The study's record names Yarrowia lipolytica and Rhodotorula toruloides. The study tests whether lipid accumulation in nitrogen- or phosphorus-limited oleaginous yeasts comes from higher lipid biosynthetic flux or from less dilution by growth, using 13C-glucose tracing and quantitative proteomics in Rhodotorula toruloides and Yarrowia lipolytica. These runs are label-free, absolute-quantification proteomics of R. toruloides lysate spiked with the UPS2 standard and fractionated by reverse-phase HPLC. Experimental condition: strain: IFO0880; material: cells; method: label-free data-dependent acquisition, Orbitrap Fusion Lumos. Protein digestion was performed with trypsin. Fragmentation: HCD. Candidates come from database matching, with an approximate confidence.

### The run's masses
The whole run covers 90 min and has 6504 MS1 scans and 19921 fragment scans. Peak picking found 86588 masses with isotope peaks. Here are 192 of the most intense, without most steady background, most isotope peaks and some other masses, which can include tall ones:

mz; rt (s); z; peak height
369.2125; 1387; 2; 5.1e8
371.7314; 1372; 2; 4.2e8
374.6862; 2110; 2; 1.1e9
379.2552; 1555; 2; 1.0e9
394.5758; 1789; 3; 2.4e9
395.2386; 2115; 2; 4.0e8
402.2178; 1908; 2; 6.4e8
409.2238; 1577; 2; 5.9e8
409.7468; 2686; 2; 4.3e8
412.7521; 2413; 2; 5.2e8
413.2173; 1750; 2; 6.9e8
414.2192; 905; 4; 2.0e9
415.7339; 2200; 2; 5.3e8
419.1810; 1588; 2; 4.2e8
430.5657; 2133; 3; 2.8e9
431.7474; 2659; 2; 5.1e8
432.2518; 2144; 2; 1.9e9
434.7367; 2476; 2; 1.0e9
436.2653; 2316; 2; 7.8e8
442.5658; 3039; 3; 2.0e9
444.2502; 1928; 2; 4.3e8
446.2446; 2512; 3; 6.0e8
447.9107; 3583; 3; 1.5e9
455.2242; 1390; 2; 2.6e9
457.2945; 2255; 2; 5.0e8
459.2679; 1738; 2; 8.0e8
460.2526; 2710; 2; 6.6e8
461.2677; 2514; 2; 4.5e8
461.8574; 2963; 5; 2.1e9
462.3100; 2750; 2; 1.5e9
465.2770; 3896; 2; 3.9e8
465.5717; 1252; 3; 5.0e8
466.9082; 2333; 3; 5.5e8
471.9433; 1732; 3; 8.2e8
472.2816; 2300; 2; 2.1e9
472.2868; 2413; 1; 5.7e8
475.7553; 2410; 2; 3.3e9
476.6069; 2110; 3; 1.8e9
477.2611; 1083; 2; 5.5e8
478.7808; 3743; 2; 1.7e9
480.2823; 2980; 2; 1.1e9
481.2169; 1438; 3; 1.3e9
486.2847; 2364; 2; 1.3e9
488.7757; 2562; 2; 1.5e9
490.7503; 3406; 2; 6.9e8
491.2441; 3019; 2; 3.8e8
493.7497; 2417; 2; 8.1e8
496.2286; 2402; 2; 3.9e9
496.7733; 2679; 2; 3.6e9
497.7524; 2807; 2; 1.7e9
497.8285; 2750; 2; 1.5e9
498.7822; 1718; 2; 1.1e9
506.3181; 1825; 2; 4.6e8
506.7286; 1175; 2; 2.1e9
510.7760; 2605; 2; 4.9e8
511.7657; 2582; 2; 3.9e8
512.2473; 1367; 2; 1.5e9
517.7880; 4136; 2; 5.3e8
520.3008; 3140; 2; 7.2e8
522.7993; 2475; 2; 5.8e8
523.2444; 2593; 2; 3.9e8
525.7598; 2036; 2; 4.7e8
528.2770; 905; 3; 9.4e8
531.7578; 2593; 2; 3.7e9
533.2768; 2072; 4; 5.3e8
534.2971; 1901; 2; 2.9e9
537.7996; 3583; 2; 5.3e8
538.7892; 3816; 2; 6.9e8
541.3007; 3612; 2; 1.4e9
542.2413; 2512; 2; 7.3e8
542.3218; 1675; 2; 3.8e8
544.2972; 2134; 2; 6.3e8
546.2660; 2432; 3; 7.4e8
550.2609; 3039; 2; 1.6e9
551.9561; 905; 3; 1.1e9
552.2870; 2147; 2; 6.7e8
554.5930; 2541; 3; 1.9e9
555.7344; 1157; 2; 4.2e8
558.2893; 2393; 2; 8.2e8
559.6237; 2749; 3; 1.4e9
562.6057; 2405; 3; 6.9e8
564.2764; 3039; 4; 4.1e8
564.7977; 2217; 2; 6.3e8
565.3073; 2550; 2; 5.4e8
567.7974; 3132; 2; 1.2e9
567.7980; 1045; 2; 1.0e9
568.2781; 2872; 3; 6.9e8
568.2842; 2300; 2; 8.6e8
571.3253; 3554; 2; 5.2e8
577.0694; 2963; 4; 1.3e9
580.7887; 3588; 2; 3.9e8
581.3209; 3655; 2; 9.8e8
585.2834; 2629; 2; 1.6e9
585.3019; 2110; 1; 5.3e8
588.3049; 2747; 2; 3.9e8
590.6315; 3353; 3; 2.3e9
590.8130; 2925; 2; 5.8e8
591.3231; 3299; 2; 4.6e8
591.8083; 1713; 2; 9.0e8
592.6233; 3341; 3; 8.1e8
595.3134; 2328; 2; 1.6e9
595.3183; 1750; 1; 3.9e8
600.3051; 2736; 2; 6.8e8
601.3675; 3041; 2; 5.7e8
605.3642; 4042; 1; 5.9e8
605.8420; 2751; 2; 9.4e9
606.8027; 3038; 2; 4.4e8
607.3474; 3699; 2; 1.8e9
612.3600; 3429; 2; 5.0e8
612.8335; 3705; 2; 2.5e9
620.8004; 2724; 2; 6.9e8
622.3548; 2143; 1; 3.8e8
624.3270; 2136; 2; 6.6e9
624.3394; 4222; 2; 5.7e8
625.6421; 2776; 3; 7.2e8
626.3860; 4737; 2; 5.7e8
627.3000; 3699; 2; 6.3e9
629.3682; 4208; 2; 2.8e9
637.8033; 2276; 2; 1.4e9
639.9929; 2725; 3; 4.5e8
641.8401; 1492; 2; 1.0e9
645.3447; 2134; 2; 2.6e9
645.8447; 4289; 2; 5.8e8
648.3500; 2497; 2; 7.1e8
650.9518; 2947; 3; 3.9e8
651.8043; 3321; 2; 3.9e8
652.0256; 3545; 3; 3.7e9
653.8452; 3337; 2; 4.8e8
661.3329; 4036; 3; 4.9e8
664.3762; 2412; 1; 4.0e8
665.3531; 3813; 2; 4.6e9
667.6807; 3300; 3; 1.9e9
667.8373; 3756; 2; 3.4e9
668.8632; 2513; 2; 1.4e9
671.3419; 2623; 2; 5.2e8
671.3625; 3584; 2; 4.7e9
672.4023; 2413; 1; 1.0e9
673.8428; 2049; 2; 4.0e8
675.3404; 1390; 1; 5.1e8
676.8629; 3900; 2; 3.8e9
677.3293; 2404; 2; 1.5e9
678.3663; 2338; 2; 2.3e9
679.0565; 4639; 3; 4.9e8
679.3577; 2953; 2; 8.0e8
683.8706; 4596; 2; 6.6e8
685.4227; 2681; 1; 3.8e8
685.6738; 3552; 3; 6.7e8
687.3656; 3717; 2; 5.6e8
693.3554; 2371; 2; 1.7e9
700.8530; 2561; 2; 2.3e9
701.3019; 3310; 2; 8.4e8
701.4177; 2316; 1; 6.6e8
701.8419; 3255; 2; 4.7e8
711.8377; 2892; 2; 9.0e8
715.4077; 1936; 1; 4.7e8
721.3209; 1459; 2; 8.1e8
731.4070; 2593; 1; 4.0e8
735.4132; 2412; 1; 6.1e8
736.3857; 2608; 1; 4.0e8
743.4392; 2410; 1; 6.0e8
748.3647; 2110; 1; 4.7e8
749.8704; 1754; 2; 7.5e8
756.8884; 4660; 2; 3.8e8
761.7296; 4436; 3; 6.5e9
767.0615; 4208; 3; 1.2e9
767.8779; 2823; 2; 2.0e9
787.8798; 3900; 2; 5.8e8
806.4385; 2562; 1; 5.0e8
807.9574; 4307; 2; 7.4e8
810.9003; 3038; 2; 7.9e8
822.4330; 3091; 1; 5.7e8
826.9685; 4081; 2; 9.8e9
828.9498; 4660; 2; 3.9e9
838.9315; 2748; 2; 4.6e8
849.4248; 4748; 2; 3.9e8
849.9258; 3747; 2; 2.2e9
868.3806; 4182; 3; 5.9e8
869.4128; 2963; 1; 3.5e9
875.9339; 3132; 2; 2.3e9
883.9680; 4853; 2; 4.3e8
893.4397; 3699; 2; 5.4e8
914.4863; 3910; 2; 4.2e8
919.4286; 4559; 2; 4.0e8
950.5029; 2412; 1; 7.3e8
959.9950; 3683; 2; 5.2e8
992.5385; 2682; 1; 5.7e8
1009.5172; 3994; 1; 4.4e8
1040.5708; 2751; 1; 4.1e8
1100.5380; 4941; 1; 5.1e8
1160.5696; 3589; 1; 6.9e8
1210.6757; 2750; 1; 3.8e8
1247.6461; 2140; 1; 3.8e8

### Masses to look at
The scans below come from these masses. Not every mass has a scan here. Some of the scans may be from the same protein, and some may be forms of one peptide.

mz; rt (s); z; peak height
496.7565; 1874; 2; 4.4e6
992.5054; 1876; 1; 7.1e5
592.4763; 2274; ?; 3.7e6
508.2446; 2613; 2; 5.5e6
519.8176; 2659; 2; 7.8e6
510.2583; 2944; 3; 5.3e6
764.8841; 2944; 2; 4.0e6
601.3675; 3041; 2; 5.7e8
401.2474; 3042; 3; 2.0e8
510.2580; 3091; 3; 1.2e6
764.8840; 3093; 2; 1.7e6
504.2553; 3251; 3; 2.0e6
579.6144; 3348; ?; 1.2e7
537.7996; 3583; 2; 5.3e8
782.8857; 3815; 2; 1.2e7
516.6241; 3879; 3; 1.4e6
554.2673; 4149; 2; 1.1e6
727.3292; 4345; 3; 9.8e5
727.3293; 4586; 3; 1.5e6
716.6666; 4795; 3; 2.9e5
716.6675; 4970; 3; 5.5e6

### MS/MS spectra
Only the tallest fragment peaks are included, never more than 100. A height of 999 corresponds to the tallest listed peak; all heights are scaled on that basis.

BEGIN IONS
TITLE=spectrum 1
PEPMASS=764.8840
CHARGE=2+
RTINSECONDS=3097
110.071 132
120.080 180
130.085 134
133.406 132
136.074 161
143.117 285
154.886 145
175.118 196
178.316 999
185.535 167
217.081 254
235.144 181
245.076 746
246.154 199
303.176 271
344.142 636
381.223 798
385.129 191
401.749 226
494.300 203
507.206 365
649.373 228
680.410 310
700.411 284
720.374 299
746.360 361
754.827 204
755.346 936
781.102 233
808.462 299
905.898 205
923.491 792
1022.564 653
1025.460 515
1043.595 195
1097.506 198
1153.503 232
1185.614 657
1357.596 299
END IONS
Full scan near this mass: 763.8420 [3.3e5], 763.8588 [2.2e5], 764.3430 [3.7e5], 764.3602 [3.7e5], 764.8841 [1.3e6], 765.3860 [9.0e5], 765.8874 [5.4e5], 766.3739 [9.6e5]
Assigned peaks: 381.22 [y3] | 923.49 [y9] | 245.08 [b2] | 1185.61 [y11] | 1022.56 [y10] | 344.14 [b3] | 507.21 [b4] | 680.41 [y6] | 808.46 [y8] | 217.08 [a2] | 494.30 [y4] | 136.07 [imm Y] | 130.09 [y1-NH3] | 110.07 [imm H]
Proposed sequence: DEVYVN(deam)GASVLPHK 0.99
Source protein: mannose-1-phosphate guanylyltransferase (FGENESH: predicted gene_6.417, A0A061AYE4)

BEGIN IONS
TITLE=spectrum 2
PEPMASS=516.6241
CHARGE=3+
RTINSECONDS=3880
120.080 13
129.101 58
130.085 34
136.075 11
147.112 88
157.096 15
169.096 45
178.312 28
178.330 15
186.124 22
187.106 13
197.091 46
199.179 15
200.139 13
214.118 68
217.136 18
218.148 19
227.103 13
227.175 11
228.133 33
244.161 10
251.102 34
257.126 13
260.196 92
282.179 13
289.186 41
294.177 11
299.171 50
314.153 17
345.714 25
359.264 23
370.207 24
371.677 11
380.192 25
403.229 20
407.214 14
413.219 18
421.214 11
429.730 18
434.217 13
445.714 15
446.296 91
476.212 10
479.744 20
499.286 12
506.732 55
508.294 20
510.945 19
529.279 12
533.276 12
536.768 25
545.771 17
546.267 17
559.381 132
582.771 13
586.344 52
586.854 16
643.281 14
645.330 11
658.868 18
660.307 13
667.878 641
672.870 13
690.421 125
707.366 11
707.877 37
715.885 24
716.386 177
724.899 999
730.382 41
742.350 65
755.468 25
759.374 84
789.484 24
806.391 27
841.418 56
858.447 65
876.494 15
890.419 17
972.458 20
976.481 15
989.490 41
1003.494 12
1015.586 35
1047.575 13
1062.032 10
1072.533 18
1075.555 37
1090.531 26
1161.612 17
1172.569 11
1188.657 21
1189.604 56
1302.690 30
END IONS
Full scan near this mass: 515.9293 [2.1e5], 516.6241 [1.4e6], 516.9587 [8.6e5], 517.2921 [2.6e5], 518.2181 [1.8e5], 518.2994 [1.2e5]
Assigned peaks: 724.90 [y12(2+)] | 667.88 [y11(2+)] | 716.39 [y12-NH3(2+)] | 559.38 [y5] | 690.42 [y6] | 260.20 [y2] | 446.30 [y4] | 147.11 [y1] | 759.37 [b6] | 214.12 [b2] | 858.45 [b7] | 742.35 [b6-NH3] | 129.10 [y1-H2O] | 1189.60 [b10] | 841.42 [b7-NH3] | 586.34 [y10(2+)] | 197.09 [b2-NH3] | 169.10 [internal-SV-H2O] | 989.49 [b8] | 1015.59 [y9] | 130.09 [y1-NH3] | 380.19 [b6(2+)] | 345.71 [y6(2+)] | 789.48 [y7] | 715.89 [y12-H2O(2+)] | 359.26 [y3] | 186.12 [a2] | 972.46 [b8-NH3] | 508.29 [y9(2+)] | 510.95 [parent-NH3(3+)] | 658.87 [y11-H2O(2+)] | 429.73 [b7(2+)] | 546.27 [internal-YRPE] | 1161.61 [a10] | 187.11 [internal-SV] | 434.22 [internal-NYR] | 227.10 [internal-PE] | 533.28 [b4] | 499.29 [y9-H2O(2+)] | 421.21 [b7-NH3(2+)] | 1172.57 [b10-NH3] | 136.08 [imm Y] | 371.68 [b6-NH3(2+)]
Proposed sequence: VNYRPEVMISVLK 0.99
Source protein: mannose-1-phosphate guanylyltransferase (FGENESH: predicted gene_6.417, A0A061AYE4)

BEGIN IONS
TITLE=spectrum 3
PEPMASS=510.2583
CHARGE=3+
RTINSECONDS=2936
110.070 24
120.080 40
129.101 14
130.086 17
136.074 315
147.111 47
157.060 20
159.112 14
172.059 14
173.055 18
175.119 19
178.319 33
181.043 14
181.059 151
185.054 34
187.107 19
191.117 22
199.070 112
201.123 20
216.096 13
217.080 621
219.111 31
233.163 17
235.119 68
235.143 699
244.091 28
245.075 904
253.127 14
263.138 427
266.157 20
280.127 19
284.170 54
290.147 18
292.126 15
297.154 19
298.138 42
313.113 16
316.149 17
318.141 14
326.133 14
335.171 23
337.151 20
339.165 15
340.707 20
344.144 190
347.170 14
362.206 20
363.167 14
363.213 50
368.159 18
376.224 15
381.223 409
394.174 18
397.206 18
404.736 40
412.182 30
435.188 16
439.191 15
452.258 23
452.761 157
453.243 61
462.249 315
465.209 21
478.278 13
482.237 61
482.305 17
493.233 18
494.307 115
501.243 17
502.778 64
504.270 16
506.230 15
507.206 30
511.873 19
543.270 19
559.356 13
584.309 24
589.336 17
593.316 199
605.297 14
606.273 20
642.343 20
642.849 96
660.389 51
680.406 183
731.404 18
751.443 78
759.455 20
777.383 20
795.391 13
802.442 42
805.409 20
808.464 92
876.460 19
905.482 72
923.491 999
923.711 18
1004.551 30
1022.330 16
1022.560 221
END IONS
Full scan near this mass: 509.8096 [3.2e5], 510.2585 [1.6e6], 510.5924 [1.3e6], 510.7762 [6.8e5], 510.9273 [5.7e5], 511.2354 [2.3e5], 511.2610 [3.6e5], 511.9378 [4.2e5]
The same neutral mass as scan 1, at another charge, but 3 min earlier. The peaks in common include that scan's b3, b4, y3, y4, y6, y8, y9 and y10.
Assigned peaks: 923.49 [y9] | 245.08 [b2] | 235.14 [internal-VY-CO] | 217.08 [a2] | 263.14 [internal-VY] | 381.22 [y3] | 136.07 [imm Y] | 462.25 [y9(2+)] | 1022.56 [y10] | 593.32 [y11(2+)] | 344.14 [b3] | 680.41 [y6] | 494.31 [y4] | 642.85 [y12(2+)] | 808.46 [y8] | 751.44 [y7] | 905.48 [y9-H2O] | 235.12 [internal-PH] | 502.78 [y10-H2O(2+)] | 453.24 [y9-H2O(2+)] | 284.17 [y2] | 363.21 [y3-H2O] | 147.11 [y1] | 404.74 [y8(2+)] | 1004.55 [y10-H2O] | 507.21 [b4] | 244.09 [internal-N(deam)GA] | 584.31 [y11-H2O(2+)] | 110.07 [imm H] | 191.12 [y3(2+)] | 606.27 [b5] | 340.71 [y6(2+)] | 362.21 [internal-VYV] | 187.11 [internal-SV] | 173.06 [internal-N(deam)G] | 316.15 [a3] | 130.09 [y1-NH3] | 435.19 [internal-YVN(deam)G] | 376.22 [y7(2+)] | 159.11 [internal-SV-CO] | 129.10 [y1-H2O] | 326.13 [b3-H2O] | 216.10 [internal-GAS]
Proposed sequence: DEVYVN(deam)GASVLPHK 0.99
Source protein: mannose-1-phosphate guanylyltransferase (FGENESH: predicted gene_6.417, A0A061AYE4)

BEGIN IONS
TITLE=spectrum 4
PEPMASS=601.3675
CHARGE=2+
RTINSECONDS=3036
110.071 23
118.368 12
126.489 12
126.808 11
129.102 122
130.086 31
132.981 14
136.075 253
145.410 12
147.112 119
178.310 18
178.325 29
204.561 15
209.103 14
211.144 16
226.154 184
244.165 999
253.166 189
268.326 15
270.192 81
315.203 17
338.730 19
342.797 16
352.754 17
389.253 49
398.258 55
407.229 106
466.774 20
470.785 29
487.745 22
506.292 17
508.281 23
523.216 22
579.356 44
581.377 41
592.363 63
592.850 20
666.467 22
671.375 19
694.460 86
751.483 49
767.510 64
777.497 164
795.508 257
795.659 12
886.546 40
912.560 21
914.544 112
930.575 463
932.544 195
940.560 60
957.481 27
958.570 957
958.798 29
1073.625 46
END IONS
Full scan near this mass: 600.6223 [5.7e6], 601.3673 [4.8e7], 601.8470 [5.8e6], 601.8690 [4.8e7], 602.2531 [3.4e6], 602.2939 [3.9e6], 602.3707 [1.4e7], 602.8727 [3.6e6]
Assigned peaks: 244.17 [y2] | 958.57 [b8] | 930.58 [a8] | 795.51 [b7] | 136.08 [imm Y] | 932.54 [y8] | 253.17 [b2-NH3] | 226.15 [y2-H2O] | 777.50 [b7-H2O] | 129.10 [y1-H2O] | 147.11 [y1] | 407.23 [y3] | 694.46 [b6] | 270.19 [b2] | 767.51 [a7] | 592.36 [parent-H2O(2+)] | 940.56 [b8-H2O] | 398.26 [b7(2+)] | 389.25 [b7-H2O(2+)] | 581.38 [b5] | 130.09 [y1-NH3] | 470.79 [b8-H2O(2+)] | 508.28 [y4] | 666.47 [a6] | 592.85 [parent-NH3(2+)] | 466.77 [y8(2+)] | 338.73 [b6-H2O(2+)] | 211.14 [internal-PL]
Proposed sequence: LRPLTLTYPK 0.99
Source protein: mannose-1-phosphate guanylyltransferase (FGENESH: predicted gene_6.417, A0A061AYE4)

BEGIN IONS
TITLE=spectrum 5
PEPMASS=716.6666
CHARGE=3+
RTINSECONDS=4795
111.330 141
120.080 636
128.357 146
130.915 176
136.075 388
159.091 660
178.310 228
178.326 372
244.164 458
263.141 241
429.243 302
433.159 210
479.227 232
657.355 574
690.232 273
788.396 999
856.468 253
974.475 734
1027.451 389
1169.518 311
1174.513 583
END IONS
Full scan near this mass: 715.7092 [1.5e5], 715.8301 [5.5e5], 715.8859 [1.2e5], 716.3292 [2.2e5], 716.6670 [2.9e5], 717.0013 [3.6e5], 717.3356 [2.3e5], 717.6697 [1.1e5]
Assigned peaks: 788.40 [y7] | 974.48 [y8] | 159.09 [imm W] | 120.08 [imm F] | 1174.51 [b10] | 657.36 [y6] | 244.16 [y2] | 1027.45 [b9] | 429.24 [y4] | 479.23 [y8-NH3(2+)]
Proposed sequence: QLHSM(ox)DLEGFWMDIGQPK 0.90
Source protein: mannose-1-phosphate guanylyltransferase (FGENESH: predicted gene_6.417, A0A061AYE4)

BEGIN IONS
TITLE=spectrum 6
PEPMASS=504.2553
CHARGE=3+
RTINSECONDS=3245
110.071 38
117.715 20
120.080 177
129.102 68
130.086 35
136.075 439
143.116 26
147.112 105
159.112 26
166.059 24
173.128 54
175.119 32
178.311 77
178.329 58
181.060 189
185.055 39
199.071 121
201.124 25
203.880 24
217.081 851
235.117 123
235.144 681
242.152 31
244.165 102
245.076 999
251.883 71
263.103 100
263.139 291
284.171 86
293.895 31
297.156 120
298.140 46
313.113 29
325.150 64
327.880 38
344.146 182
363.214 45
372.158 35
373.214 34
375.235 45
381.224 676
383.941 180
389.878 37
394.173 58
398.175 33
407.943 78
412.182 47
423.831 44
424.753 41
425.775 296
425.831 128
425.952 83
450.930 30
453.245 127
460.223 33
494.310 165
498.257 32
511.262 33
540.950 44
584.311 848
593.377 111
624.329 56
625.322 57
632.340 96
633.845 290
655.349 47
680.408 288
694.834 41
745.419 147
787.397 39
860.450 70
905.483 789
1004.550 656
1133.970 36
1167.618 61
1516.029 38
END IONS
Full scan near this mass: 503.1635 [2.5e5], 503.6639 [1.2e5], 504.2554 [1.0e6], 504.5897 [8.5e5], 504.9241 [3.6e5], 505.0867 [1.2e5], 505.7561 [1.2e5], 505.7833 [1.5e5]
Against scan 3, this peptide measures about 18.01 Da lighter. Shared peaks include scan 3's b2, b3, y1, y2, y3, y4 and y6. Shifted by that mass, divided by the ion's charge: scan 3's y9 to 905.48, y9(2+) to 453.25, y10 to 1004.55, y11(2+) to 584.31, y12(2+) to 633.85.
Assigned peaks: 245.08 [b2] | 217.08 [a2] | 584.31 [y11(2+)] | 905.48 [y9] | 235.14 [internal-VY-CO] | 381.22 [y3] | 1004.55 [y10] | 136.08 [imm Y] | 263.14 [internal-VY] | 633.85 [y12(2+)] | 680.41 [y6] | 344.15 [b3] | 494.31 [y4] | 453.25 [y9(2+)] | 235.12 [internal-PH] | 593.38 [y5] | 147.11 [y1] | 284.17 [y2] | 129.10 [y1-H2O] | 325.15 [internal-VN(-nh3)GA] | 1167.62 [y11] | 363.21 [y3-H2O] | 110.07 [imm H] | 389.88 [y11(3+)] | 130.09 [y1-NH3] | 498.26 [parent-H2O(3+)] | 313.11 [internal-N(-nh3)GAS]
Proposed sequence: DEVYVN(-nh3)GASVLPHK 0.70 / other 0.30
Source protein: mannose-1-phosphate guanylyltransferase (FGENESH: predicted gene_6.417, A0A061AYE4), if the peptide is right

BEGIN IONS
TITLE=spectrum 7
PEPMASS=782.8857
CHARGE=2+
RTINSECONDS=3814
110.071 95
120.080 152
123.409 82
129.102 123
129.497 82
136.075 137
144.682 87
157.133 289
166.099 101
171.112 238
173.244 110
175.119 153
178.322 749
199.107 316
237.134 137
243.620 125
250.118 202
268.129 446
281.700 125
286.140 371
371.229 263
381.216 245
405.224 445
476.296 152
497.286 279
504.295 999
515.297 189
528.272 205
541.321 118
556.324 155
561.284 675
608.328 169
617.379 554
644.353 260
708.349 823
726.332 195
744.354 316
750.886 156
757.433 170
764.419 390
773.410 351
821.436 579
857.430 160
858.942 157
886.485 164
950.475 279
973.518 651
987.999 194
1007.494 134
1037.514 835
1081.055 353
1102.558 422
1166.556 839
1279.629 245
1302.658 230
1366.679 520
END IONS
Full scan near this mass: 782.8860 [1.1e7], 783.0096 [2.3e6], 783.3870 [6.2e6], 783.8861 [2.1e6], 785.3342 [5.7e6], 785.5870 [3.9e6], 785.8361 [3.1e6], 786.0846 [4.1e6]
Assigned peaks: 1166.56 [y10] | 1037.51 [y9] | 708.35 [y6] | 561.28 [y5] | 973.52 [y9-CH4SO] | 821.44 [y7] | 1366.68 [y12] | 268.13 [b3-H2O] | 1102.56 [y10-CH4SO] | 286.14 [b3] | 744.35 [b7] | 199.11 [b2] | 950.48 [y8] | 497.29 [y5-CH4SO] | 644.35 [y6-CH4SO] | 381.22 [b4-H2O] | 1279.63 [y11] | 171.11 [a2] | 528.27 [b5] | 726.33 [b7-H2O] | 757.43 [y7-CH4SO] | 886.49 [y8-CH4SO] | 857.43 [b8] | 750.89 [parent-CH4SO(2+)] | 175.12 [y1] | 120.08 [imm F]
Proposed sequence: PTSIESEIFPAM(ox)AR 0.95
Source protein: mannose-1-phosphate guanylyltransferase (FGENESH: predicted gene_6.417, A0A061AYE4)

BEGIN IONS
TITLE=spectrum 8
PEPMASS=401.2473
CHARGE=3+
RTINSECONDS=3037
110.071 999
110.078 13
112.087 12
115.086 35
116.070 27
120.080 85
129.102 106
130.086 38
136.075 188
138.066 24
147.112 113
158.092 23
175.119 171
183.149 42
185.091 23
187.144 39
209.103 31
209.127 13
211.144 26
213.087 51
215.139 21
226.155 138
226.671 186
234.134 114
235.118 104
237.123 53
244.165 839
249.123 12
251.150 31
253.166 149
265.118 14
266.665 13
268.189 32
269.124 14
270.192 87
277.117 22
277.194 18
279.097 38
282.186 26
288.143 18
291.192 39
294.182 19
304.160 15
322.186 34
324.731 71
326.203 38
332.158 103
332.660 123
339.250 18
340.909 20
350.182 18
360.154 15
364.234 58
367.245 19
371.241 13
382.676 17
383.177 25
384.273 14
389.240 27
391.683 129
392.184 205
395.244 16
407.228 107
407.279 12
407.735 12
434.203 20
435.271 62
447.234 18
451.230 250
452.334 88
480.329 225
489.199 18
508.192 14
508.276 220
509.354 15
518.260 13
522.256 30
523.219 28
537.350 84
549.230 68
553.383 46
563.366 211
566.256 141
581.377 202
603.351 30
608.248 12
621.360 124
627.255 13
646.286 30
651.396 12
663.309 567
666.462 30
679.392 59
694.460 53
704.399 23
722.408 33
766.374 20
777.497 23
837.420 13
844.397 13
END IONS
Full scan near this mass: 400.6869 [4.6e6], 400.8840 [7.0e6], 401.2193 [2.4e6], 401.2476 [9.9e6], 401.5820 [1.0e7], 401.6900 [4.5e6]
Same neutral mass as scan 4, at another charge and at about the same time. Shared peaks include scan 4's b2, b5, b6, y1, y2, y3 and y4.
Assigned peaks: 244.17 [y2] | 480.33 [b4] | 508.28 [y4] | 563.37 [b5-H2O] | 581.38 [b5] | 136.08 [imm Y] | 175.12 [b3-H2O(2+)] | 253.17 [b2-NH3] | 226.16 [y2-H2O] | 621.36 [y5] | 147.11 [y1] | 407.23 [y3] | 129.10 [y1-H2O] | 452.33 [a4] | 270.19 [b2] | 694.46 [b6] | 553.38 [a5] | 291.19 [b5(2+)] | 130.09 [y1-NH3] | 722.41 [y6] | 603.35 [y5-H2O] | 666.46 [a6] | 282.19 [b5-H2O(2+)] | 777.50 [b7-H2O] | 704.40 [y6-H2O] | 367.25 [b3] | 339.25 [a3] | 395.24 [parent-H2O(3+)] | 112.09 [imm R-NH3]
Proposed sequence: LRPLTLTYPK 0.99
Source protein: mannose-1-phosphate guanylyltransferase (FGENESH: predicted gene_6.417, A0A061AYE4)

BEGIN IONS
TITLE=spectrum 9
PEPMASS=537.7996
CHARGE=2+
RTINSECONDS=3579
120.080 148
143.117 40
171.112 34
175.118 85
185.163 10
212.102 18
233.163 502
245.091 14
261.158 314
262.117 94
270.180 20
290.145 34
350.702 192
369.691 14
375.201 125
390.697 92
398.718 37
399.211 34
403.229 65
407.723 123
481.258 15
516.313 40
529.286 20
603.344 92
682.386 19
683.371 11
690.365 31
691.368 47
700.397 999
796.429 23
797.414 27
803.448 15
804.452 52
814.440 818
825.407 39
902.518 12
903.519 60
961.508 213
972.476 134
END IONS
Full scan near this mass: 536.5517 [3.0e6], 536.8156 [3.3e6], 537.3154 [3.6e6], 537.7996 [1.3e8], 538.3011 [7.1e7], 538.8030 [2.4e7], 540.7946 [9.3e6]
Assigned peaks: 700.40 [y6] | 814.44 [y7] | 233.16 [a2] | 261.16 [b2] | 961.51 [y8] | 350.70 [y6(2+)] | 120.08 [imm F] | 375.20 [b3] | 407.72 [y7(2+)] | 262.12 [internal-FN] | 603.34 [y5] | 175.12 [y1] | 403.23 [y3] | 516.31 [y4] | 398.72 [y7-H2O(2+)] | 399.21 [y7-NH3(2+)] | 290.15 [y2] | 797.41 [y7-NH3] | 796.43 [y7-H2O] | 529.29 [parent-NH3(2+)] | 682.39 [y6-H2O] | 212.10 [internal-NP] | 481.26 [y8(2+)] | 683.37 [y6-NH3]
Proposed sequence: IFNPSILDR 0.99
Source protein: mannose-1-phosphate guanylyltransferase (FGENESH: predicted gene_6.417, A0A061AYE4)

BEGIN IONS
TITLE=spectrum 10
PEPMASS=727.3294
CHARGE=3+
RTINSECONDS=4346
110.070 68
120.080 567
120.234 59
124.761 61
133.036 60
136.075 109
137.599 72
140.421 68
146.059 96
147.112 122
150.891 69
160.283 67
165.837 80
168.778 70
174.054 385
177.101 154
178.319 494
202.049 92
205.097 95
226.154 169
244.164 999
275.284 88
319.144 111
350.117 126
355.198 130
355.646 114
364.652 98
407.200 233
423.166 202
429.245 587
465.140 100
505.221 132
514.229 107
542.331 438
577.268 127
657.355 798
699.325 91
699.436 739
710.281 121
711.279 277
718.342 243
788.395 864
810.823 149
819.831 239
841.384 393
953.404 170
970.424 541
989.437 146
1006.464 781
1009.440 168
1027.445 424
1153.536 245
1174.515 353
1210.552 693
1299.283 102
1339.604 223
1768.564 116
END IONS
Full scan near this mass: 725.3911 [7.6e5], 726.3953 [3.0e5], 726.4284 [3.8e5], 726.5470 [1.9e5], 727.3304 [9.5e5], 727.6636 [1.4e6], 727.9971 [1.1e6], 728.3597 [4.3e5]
Compared with scan 5, this peptide measures about 31.99 Da heavier. Recurring here: that scan's b9, b10, y2, y4, y6 and y7. Moved by the same mass: that scan's y8 to 1006.46.
Assigned peaks: 244.16 [y2] | 788.40 [y7] | 657.36 [y6] | 1006.46 [y8] | 1210.55 [y10] | 429.25 [y4] | 120.08 [imm F] | 970.42 [b8] | 542.33 [y5] | 1027.45 [b9] | 841.38 [b7] | 1174.52 [b10] | 711.28 [b6-NH3] | 1153.54 [y9] | 819.83 [b13(2+)] | 1339.60 [y11] | 423.17 [internal-GFW(diox)] | 953.40 [b8-NH3] | 226.15 [y2-H2O] | 1009.44 [b9-H2O] | 177.10 [internal-GF-CO] | 810.82 [b13-H2O(2+)] | 989.44 [y8-NH3] | 505.22 [b9-H2O(2+)] | 355.20 [y3-NH3] | 577.27 [y9(2+)] | 350.12 [internal-W(diox)M] | 147.11 [y1] | 710.28 [b6-H2O] | 355.65 [b6-H2O(2+)] | 514.23 [b9(2+)] | 465.14 [internal-W(diox)MD] | 364.65 [b6(2+)] | 205.10 [internal-GF] | 110.07 [imm H]
Proposed sequence: QLHSM(ox)DLEGFW(diox)MDIGQPK 0.70 / QLH(ox)SMDLEGFW(diox)MDIGQPK 0.20
The doubt is over which residue is modified.
Source protein: mannose-1-phosphate guanylyltransferase (FGENESH: predicted gene_6.417, A0A061AYE4)

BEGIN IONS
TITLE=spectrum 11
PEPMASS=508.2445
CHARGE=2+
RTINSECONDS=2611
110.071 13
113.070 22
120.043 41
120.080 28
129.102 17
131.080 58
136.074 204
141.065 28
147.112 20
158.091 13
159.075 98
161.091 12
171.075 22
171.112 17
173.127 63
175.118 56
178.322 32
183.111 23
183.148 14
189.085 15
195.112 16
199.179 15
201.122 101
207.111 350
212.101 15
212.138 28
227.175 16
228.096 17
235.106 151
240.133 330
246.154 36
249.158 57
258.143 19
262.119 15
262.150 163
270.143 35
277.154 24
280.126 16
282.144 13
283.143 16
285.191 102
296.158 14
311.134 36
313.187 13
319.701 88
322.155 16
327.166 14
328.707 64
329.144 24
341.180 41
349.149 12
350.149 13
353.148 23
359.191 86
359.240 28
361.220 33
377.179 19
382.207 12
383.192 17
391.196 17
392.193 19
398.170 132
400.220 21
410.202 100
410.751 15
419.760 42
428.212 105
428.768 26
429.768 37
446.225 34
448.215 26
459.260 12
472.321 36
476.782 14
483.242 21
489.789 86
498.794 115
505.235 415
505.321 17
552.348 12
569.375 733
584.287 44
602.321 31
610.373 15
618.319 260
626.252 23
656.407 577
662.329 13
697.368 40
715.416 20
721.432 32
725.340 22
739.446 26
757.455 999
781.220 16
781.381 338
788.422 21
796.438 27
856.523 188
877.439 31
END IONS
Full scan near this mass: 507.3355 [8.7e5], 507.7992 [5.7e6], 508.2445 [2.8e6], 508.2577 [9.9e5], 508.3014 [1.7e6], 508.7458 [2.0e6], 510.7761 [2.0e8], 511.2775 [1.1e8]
Assigned peaks: 505.24 [y5] | 207.11 [a2] | 781.38 [y7] | 618.32 [y6] | 136.07 [imm Y] | 262.15 [y2] | 235.11 [b2] | 398.17 [b3] | 175.12 [y1] | 120.08 [imm F] | 448.22 [y4] | 377.18 [y3] | 391.20 [y7(2+)] | 158.09 [y1-NH3]
Proposed sequence: SFYLGADSR 0.99
Source protein: Proteophosphoglycan ppg4 (AAT19DRAFT_10915, A0A2S9ZYB9)

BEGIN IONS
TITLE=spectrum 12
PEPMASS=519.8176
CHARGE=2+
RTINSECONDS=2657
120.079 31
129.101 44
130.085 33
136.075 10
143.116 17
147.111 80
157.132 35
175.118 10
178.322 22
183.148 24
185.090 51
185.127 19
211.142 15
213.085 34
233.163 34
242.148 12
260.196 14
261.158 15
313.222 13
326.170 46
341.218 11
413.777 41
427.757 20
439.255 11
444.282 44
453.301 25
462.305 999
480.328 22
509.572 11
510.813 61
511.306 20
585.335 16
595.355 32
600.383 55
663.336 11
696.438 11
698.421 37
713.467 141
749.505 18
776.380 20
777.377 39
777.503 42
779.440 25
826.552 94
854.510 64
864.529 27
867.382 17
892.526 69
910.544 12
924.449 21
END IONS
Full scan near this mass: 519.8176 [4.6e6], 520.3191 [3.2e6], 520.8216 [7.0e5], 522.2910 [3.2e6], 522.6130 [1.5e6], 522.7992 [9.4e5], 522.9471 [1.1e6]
Assigned peaks: 462.31 [y8(2+)] | 713.47 [y6] | 826.55 [y7] | 147.11 [y1] | 892.53 [b8] | 510.81 [parent-H2O(2+)] | 600.38 [y5] | 185.09 [a2] | 326.17 [b3] | 444.28 [y4] | 129.10 [y1-H2O] | 413.78 [y7(2+)] | 213.09 [b2] | 130.09 [y1-NH3] | 595.36 [b5] | 864.53 [a8] | 453.30 [y8-H2O(2+)] | 779.44 [b7] | 183.15 [internal-PL-CO] | 480.33 [internal-PLLR] | 511.31 [parent-NH3(2+)] | 211.14 [internal-PL] | 260.20 [y2] | 696.44 [y6-NH3] | 439.26 [b4]
Proposed sequence: DPLLRPSLK 0.99
Source protein: Protein kinase domain-containing protein (FGENESH: predicted gene_14.36, A0A0K3CQ70)

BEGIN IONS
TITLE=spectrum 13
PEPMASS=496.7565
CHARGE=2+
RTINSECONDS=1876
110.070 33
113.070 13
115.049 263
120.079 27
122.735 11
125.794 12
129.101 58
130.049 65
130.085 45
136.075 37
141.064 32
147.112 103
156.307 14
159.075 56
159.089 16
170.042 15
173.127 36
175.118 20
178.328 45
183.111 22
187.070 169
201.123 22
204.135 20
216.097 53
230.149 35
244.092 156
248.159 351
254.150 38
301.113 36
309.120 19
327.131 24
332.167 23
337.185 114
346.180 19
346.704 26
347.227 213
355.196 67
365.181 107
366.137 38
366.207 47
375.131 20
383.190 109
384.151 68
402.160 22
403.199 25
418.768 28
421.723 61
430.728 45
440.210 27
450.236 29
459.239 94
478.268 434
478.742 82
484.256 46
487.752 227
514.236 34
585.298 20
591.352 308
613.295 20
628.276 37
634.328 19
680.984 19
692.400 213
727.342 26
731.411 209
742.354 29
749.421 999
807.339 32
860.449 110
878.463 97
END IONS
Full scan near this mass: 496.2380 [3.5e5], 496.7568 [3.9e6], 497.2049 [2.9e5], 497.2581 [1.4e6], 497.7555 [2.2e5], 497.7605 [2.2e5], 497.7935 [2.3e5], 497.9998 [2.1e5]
Assigned peaks: 749.42 [y7] | 478.27 [y4] | 248.16 [y2] | 591.35 [y5] | 115.05 [b2] | 487.75 [parent-H2O(2+)] | 692.40 [y6] | 347.23 [y3] | 731.41 [y7-H2O] | 187.07 [internal-GE] | 244.09 [b3] | 860.45 [y8-H2O] | 147.11 [y1] | 878.46 [y8] | 459.24 [y9-H2O(2+)] | 384.15 [b5-H2O] | 129.10 [y1-H2O] | 159.08 [internal-GT] | 216.10 [a3] | 366.21 [y7-H2O(2+)] | 130.09 [y1-NH3] | 430.73 [y8-H2O(2+)] | 628.28 [b7-H2O] | 301.11 [b4] | 173.13 [internal-VT-CO] | 230.15 [y2-H2O] | 141.06 [internal-GT-H2O] | 346.70 [y6(2+)] | 727.34 [b8-H2O] | 403.20 [internal-GTIM] | 201.12 [internal-VT] | 183.11 [internal-VT-H2O] | 402.16 [b5] | 346.18 [internal-TIM]
Proposed sequence: GGEGTIMVTK 0.99
Source protein: mannose-1-phosphate guanylyltransferase (FGENESH: predicted gene_6.417, A0A061AYE4)

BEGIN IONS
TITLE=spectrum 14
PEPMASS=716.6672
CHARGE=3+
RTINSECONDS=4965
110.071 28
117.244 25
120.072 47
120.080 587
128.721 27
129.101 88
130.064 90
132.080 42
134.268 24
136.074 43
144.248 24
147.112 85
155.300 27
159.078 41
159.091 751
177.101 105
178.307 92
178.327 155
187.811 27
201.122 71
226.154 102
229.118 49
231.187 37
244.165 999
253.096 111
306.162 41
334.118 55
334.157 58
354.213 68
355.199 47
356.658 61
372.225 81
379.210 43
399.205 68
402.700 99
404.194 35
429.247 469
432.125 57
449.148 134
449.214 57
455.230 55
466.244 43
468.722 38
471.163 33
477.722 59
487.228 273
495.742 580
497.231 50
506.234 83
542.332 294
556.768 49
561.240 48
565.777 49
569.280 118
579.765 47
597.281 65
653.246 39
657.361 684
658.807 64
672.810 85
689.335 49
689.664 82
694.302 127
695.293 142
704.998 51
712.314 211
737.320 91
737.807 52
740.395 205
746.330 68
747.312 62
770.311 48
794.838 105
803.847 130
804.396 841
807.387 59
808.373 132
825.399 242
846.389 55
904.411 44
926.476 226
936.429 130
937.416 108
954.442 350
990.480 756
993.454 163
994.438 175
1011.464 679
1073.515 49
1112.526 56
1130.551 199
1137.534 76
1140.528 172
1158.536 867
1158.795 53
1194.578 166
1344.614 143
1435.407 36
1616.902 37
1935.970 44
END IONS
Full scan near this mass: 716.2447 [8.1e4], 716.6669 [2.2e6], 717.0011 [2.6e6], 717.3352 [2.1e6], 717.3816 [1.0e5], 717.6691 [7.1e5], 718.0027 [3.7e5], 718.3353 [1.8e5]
The same precursor as scan 5, but 3 min later. A modification may sit on another residue here, which would move the fragments between the two sites. The peaks in common include scan 5's y2, y4 and y6.
Assigned peaks: 244.17 [y2] | 1158.54 [b10] | 804.40 [y7] | 990.48 [y8] | 159.09 [imm W] | 657.36 [y6] | 1011.46 [b9] | 120.08 [imm F] | 495.74 [y8(2+)] | 429.25 [y4] | 954.44 [b8] | 542.33 [y5] | 487.23 [y8-NH3(2+)] | 825.40 [b7] | 926.48 [y8-CH4SO] | 712.31 [b6] | 740.40 [y7-CH4SO] | 994.44 [b9-NH3] | 1140.53 [b10-H2O] | 1194.58 [y10] | 993.45 [b9-H2O] | 1344.61 [b11] | 695.29 [b6-NH3] | 449.15 [internal-WM(ox)D] | 808.37 [b7-NH3] | 936.43 [b8-H2O] | 803.85 [b13(2+)] | 694.30 [b6-H2O] | 569.28 [y9(2+)] | 937.42 [b8-NH3] | 794.84 [b13-H2O(2+)] | 226.15 [y2-H2O] | 402.70 [y7(2+)] | 737.32 [b12-H2O(2+)] | 129.10 [y1-H2O] | 147.11 [y1] | 672.81 [b11(2+)] | 506.23 [b9(2+)] | 372.23 [y3] | 1137.53 [y9] | 201.12 [internal-DL-CO] | 354.21 [y3-H2O] | 746.33 [b12(2+)] | 597.28 [b5] | 356.66 [b6(2+)] | 807.39 [b7-H2O] | 477.72 [b8(2+)] | 334.16 [internal-FW] | 449.21 [b4-NH3] | 737.81 [b12-NH3(2+)] | 497.23 [b9-H2O(2+)] | 229.12 [internal-DL] | 579.77 [b10(2+)] | 355.20 [y3-NH3] | 466.24 [b4] | 379.21 [b3] | 306.16 [internal-FW-CO] | 468.72 [b8-H2O(2+)] | 404.19 [b7-H2O(2+)] | 110.07 [imm H]
Proposed sequence: QLHSMDLEGFWM(ox)DIGQPK 0.99
Source protein: mannose-1-phosphate guanylyltransferase (FGENESH: predicted gene_6.417, A0A061AYE4)

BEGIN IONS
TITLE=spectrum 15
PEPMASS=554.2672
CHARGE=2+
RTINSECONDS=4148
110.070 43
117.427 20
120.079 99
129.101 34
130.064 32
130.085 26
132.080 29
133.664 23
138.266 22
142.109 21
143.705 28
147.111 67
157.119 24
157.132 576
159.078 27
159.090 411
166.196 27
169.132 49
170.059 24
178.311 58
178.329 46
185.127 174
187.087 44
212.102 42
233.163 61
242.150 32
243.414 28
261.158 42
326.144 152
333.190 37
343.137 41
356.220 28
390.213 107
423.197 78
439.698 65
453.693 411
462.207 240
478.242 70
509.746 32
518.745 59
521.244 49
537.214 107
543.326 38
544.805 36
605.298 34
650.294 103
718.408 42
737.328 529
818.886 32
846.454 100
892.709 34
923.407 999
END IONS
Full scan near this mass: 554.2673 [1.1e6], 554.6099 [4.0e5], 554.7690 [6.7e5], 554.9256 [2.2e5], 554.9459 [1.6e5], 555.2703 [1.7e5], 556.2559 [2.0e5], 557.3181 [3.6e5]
Assigned peaks: 923.41 [y7] | 157.13 [a2] | 737.33 [y6] | 159.09 [imm W] | 453.69 [y7-NH3(2+)] | 462.21 [y7(2+)] | 185.13 [b2] | 390.21 [y3] | 650.29 [y5] | 147.11 [y1] | 518.75 [y8(2+)] | 521.24 [y4] | 333.19 [y2] | 129.10 [y1-H2O] | 509.75 [y8-H2O(2+)] | 130.09 [y1-NH3]
Proposed sequence: ALWSEMGWK 0.99
Source protein: Tyrosine--tRNA ligase (Rt10032_c04g2023, A0A511KDI4)

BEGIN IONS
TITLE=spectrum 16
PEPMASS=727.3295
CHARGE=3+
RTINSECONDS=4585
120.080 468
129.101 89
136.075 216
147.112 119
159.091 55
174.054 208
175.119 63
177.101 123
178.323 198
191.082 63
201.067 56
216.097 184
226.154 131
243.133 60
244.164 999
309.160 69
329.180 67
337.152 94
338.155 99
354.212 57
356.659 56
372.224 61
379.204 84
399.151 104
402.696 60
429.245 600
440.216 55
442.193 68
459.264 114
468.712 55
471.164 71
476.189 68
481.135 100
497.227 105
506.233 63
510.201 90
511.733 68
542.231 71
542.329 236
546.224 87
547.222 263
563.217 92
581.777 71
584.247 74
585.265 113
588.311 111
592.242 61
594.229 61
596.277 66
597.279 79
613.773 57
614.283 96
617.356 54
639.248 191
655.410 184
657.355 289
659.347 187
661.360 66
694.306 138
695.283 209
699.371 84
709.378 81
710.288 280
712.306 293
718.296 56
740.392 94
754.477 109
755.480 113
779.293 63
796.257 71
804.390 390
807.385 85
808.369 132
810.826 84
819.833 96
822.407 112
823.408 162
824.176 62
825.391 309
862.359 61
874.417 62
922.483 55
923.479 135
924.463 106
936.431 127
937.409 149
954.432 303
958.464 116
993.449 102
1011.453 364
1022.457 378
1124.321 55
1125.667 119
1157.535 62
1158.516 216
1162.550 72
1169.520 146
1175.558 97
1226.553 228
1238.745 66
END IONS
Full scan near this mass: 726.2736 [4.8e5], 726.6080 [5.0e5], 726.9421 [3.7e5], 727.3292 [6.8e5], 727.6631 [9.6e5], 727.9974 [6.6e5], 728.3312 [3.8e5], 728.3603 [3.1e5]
Against scan 14, this peptide measures about 31.99 Da heavier. The peaks in common include scan 14's y1, y2, y3, y4, y5, y6, y7 and y7(2+). Shifted by that mass, divided by the ion's charge: that scan's b13(2+) to 819.83, y8 to 1022.46, y8(2+) to 511.73, y9 to 1169.52, y9(2+) to 585.27.
Assigned peaks: 244.16 [y2] | 429.25 [y4] | 120.08 [imm F] | 804.39 [y7] | 1022.46 [y8] | 1011.45 [b9] | 825.39 [b7] | 954.43 [b8] | 712.31 [b6] | 657.36 [y6] | 542.33 [y5] | 1226.55 [y10] | 1158.52 [b10] | 695.28 [b6-NH3] | 937.41 [b8-NH3] | 1169.52 [y9] | 808.37 [b7-NH3] | 226.15 [y2-H2O] | 936.43 [b8-H2O] | 147.11 [y1] | 958.46 [y8-CH4SO] | 585.27 [y9(2+)] | 497.23 [b9-H2O(2+)] | 993.45 [b9-H2O] | 481.14 [internal-W(diox)M(ox)D] | 819.83 [b13(2+)] | 740.39 [y7-CH4SO] | 129.10 [y1-H2O] | 807.39 [b7-H2O] | 379.20 [b3] | 810.83 [b13-H2O(2+)] | 597.28 [b5] | 1162.55 [y10-CH4SO] | 581.78 [y10-CH4SO(2+)] | 471.16 [internal-HSMD] | 511.73 [y8(2+)] | 329.18 [y6(2+)] | 506.23 [b9(2+)] | 372.22 [y3] | 243.13 [internal-LE] | 402.70 [y7(2+)] | 354.21 [y3-H2O] | 613.77 [y10(2+)] | 356.66 [b6(2+)] | 159.09 [imm W] | 468.71 [b8-H2O(2+)]
Proposed sequence: QLHSMDLEGFW(diox)M(ox)DIGQPK 0.90
Source protein: mannose-1-phosphate guanylyltransferase (FGENESH: predicted gene_6.417, A0A061AYE4)

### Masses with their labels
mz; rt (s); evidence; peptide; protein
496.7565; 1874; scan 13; GGEGTIMVTK; mannose-1-phosphate guanylyltransferase (A0A061AYE4)
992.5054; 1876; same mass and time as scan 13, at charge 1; GGEGTIMVTK; mannose-1-phosphate guanylyltransferase (A0A061AYE4)
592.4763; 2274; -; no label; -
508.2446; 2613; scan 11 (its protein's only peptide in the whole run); SFYLGADSR; Proteophosphoglycan ppg4 (A0A2S9ZYB9) (rests on one peptide)
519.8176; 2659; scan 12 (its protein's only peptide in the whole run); DPLLRPSLK; Protein kinase domain-containing protein (A0A0K3CQ70) (rests on one peptide)
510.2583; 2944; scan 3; DEVYVN(deam)GASVLPHK; mannose-1-phosphate guanylyltransferase (A0A061AYE4)
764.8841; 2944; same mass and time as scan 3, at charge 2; DEVYVN(deam)GASVLPHK; mannose-1-phosphate guanylyltransferase (A0A061AYE4)
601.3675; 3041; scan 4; LRPLTLTYPK; mannose-1-phosphate guanylyltransferase (A0A061AYE4)
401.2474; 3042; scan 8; LRPLTLTYPK; mannose-1-phosphate guanylyltransferase (A0A061AYE4)
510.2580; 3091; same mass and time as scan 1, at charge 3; DEVYVN(deam)GASVLPHK; mannose-1-phosphate guanylyltransferase (A0A061AYE4)
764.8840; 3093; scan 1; DEVYVN(deam)GASVLPHK; mannose-1-phosphate guanylyltransferase (A0A061AYE4)
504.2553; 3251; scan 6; DEVYVN(-nh3)GASVLPHK (uncertain); mannose-1-phosphate guanylyltransferase (A0A061AYE4), if the peptide is right
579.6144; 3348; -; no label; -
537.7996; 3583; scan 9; IFNPSILDR; mannose-1-phosphate guanylyltransferase (A0A061AYE4)
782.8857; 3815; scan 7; PTSIESEIFPAM(ox)AR; mannose-1-phosphate guanylyltransferase (A0A061AYE4)
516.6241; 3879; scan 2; VNYRPEVMISVLK; mannose-1-phosphate guanylyltransferase (A0A061AYE4)
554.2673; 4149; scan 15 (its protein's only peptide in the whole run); ALWSEMGWK; Tyrosine--tRNA ligase (A0A511KDI4) (rests on one peptide)
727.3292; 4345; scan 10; QLHSM(ox)DLEGFW(diox)MDIGQPK (site uncertain); mannose-1-phosphate guanylyltransferase (A0A061AYE4)
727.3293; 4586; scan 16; QLHSMDLEGFW(diox)M(ox)DIGQPK; mannose-1-phosphate guanylyltransferase (A0A061AYE4)
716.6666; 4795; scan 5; QLHSM(ox)DLEGFWMDIGQPK; mannose-1-phosphate guanylyltransferase (A0A061AYE4)
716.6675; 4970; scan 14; QLHSMDLEGFWM(ox)DIGQPK; mannose-1-phosphate guanylyltransferase (A0A061AYE4)

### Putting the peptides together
- Scans 1, 2, 3, 4, 5, 7, 8, 9, 10, 13, 14 and 16: 7 peptides of mannose-1-phosphate guanylyltransferase (FGENESH: predicted gene_6.417, A0A061AYE4). These scans cover residues 18-27, 57-69, 132-141, 181-189, 194-207, 210-227 and 342-355 of its 368 residues. Scan 6 may belong here too.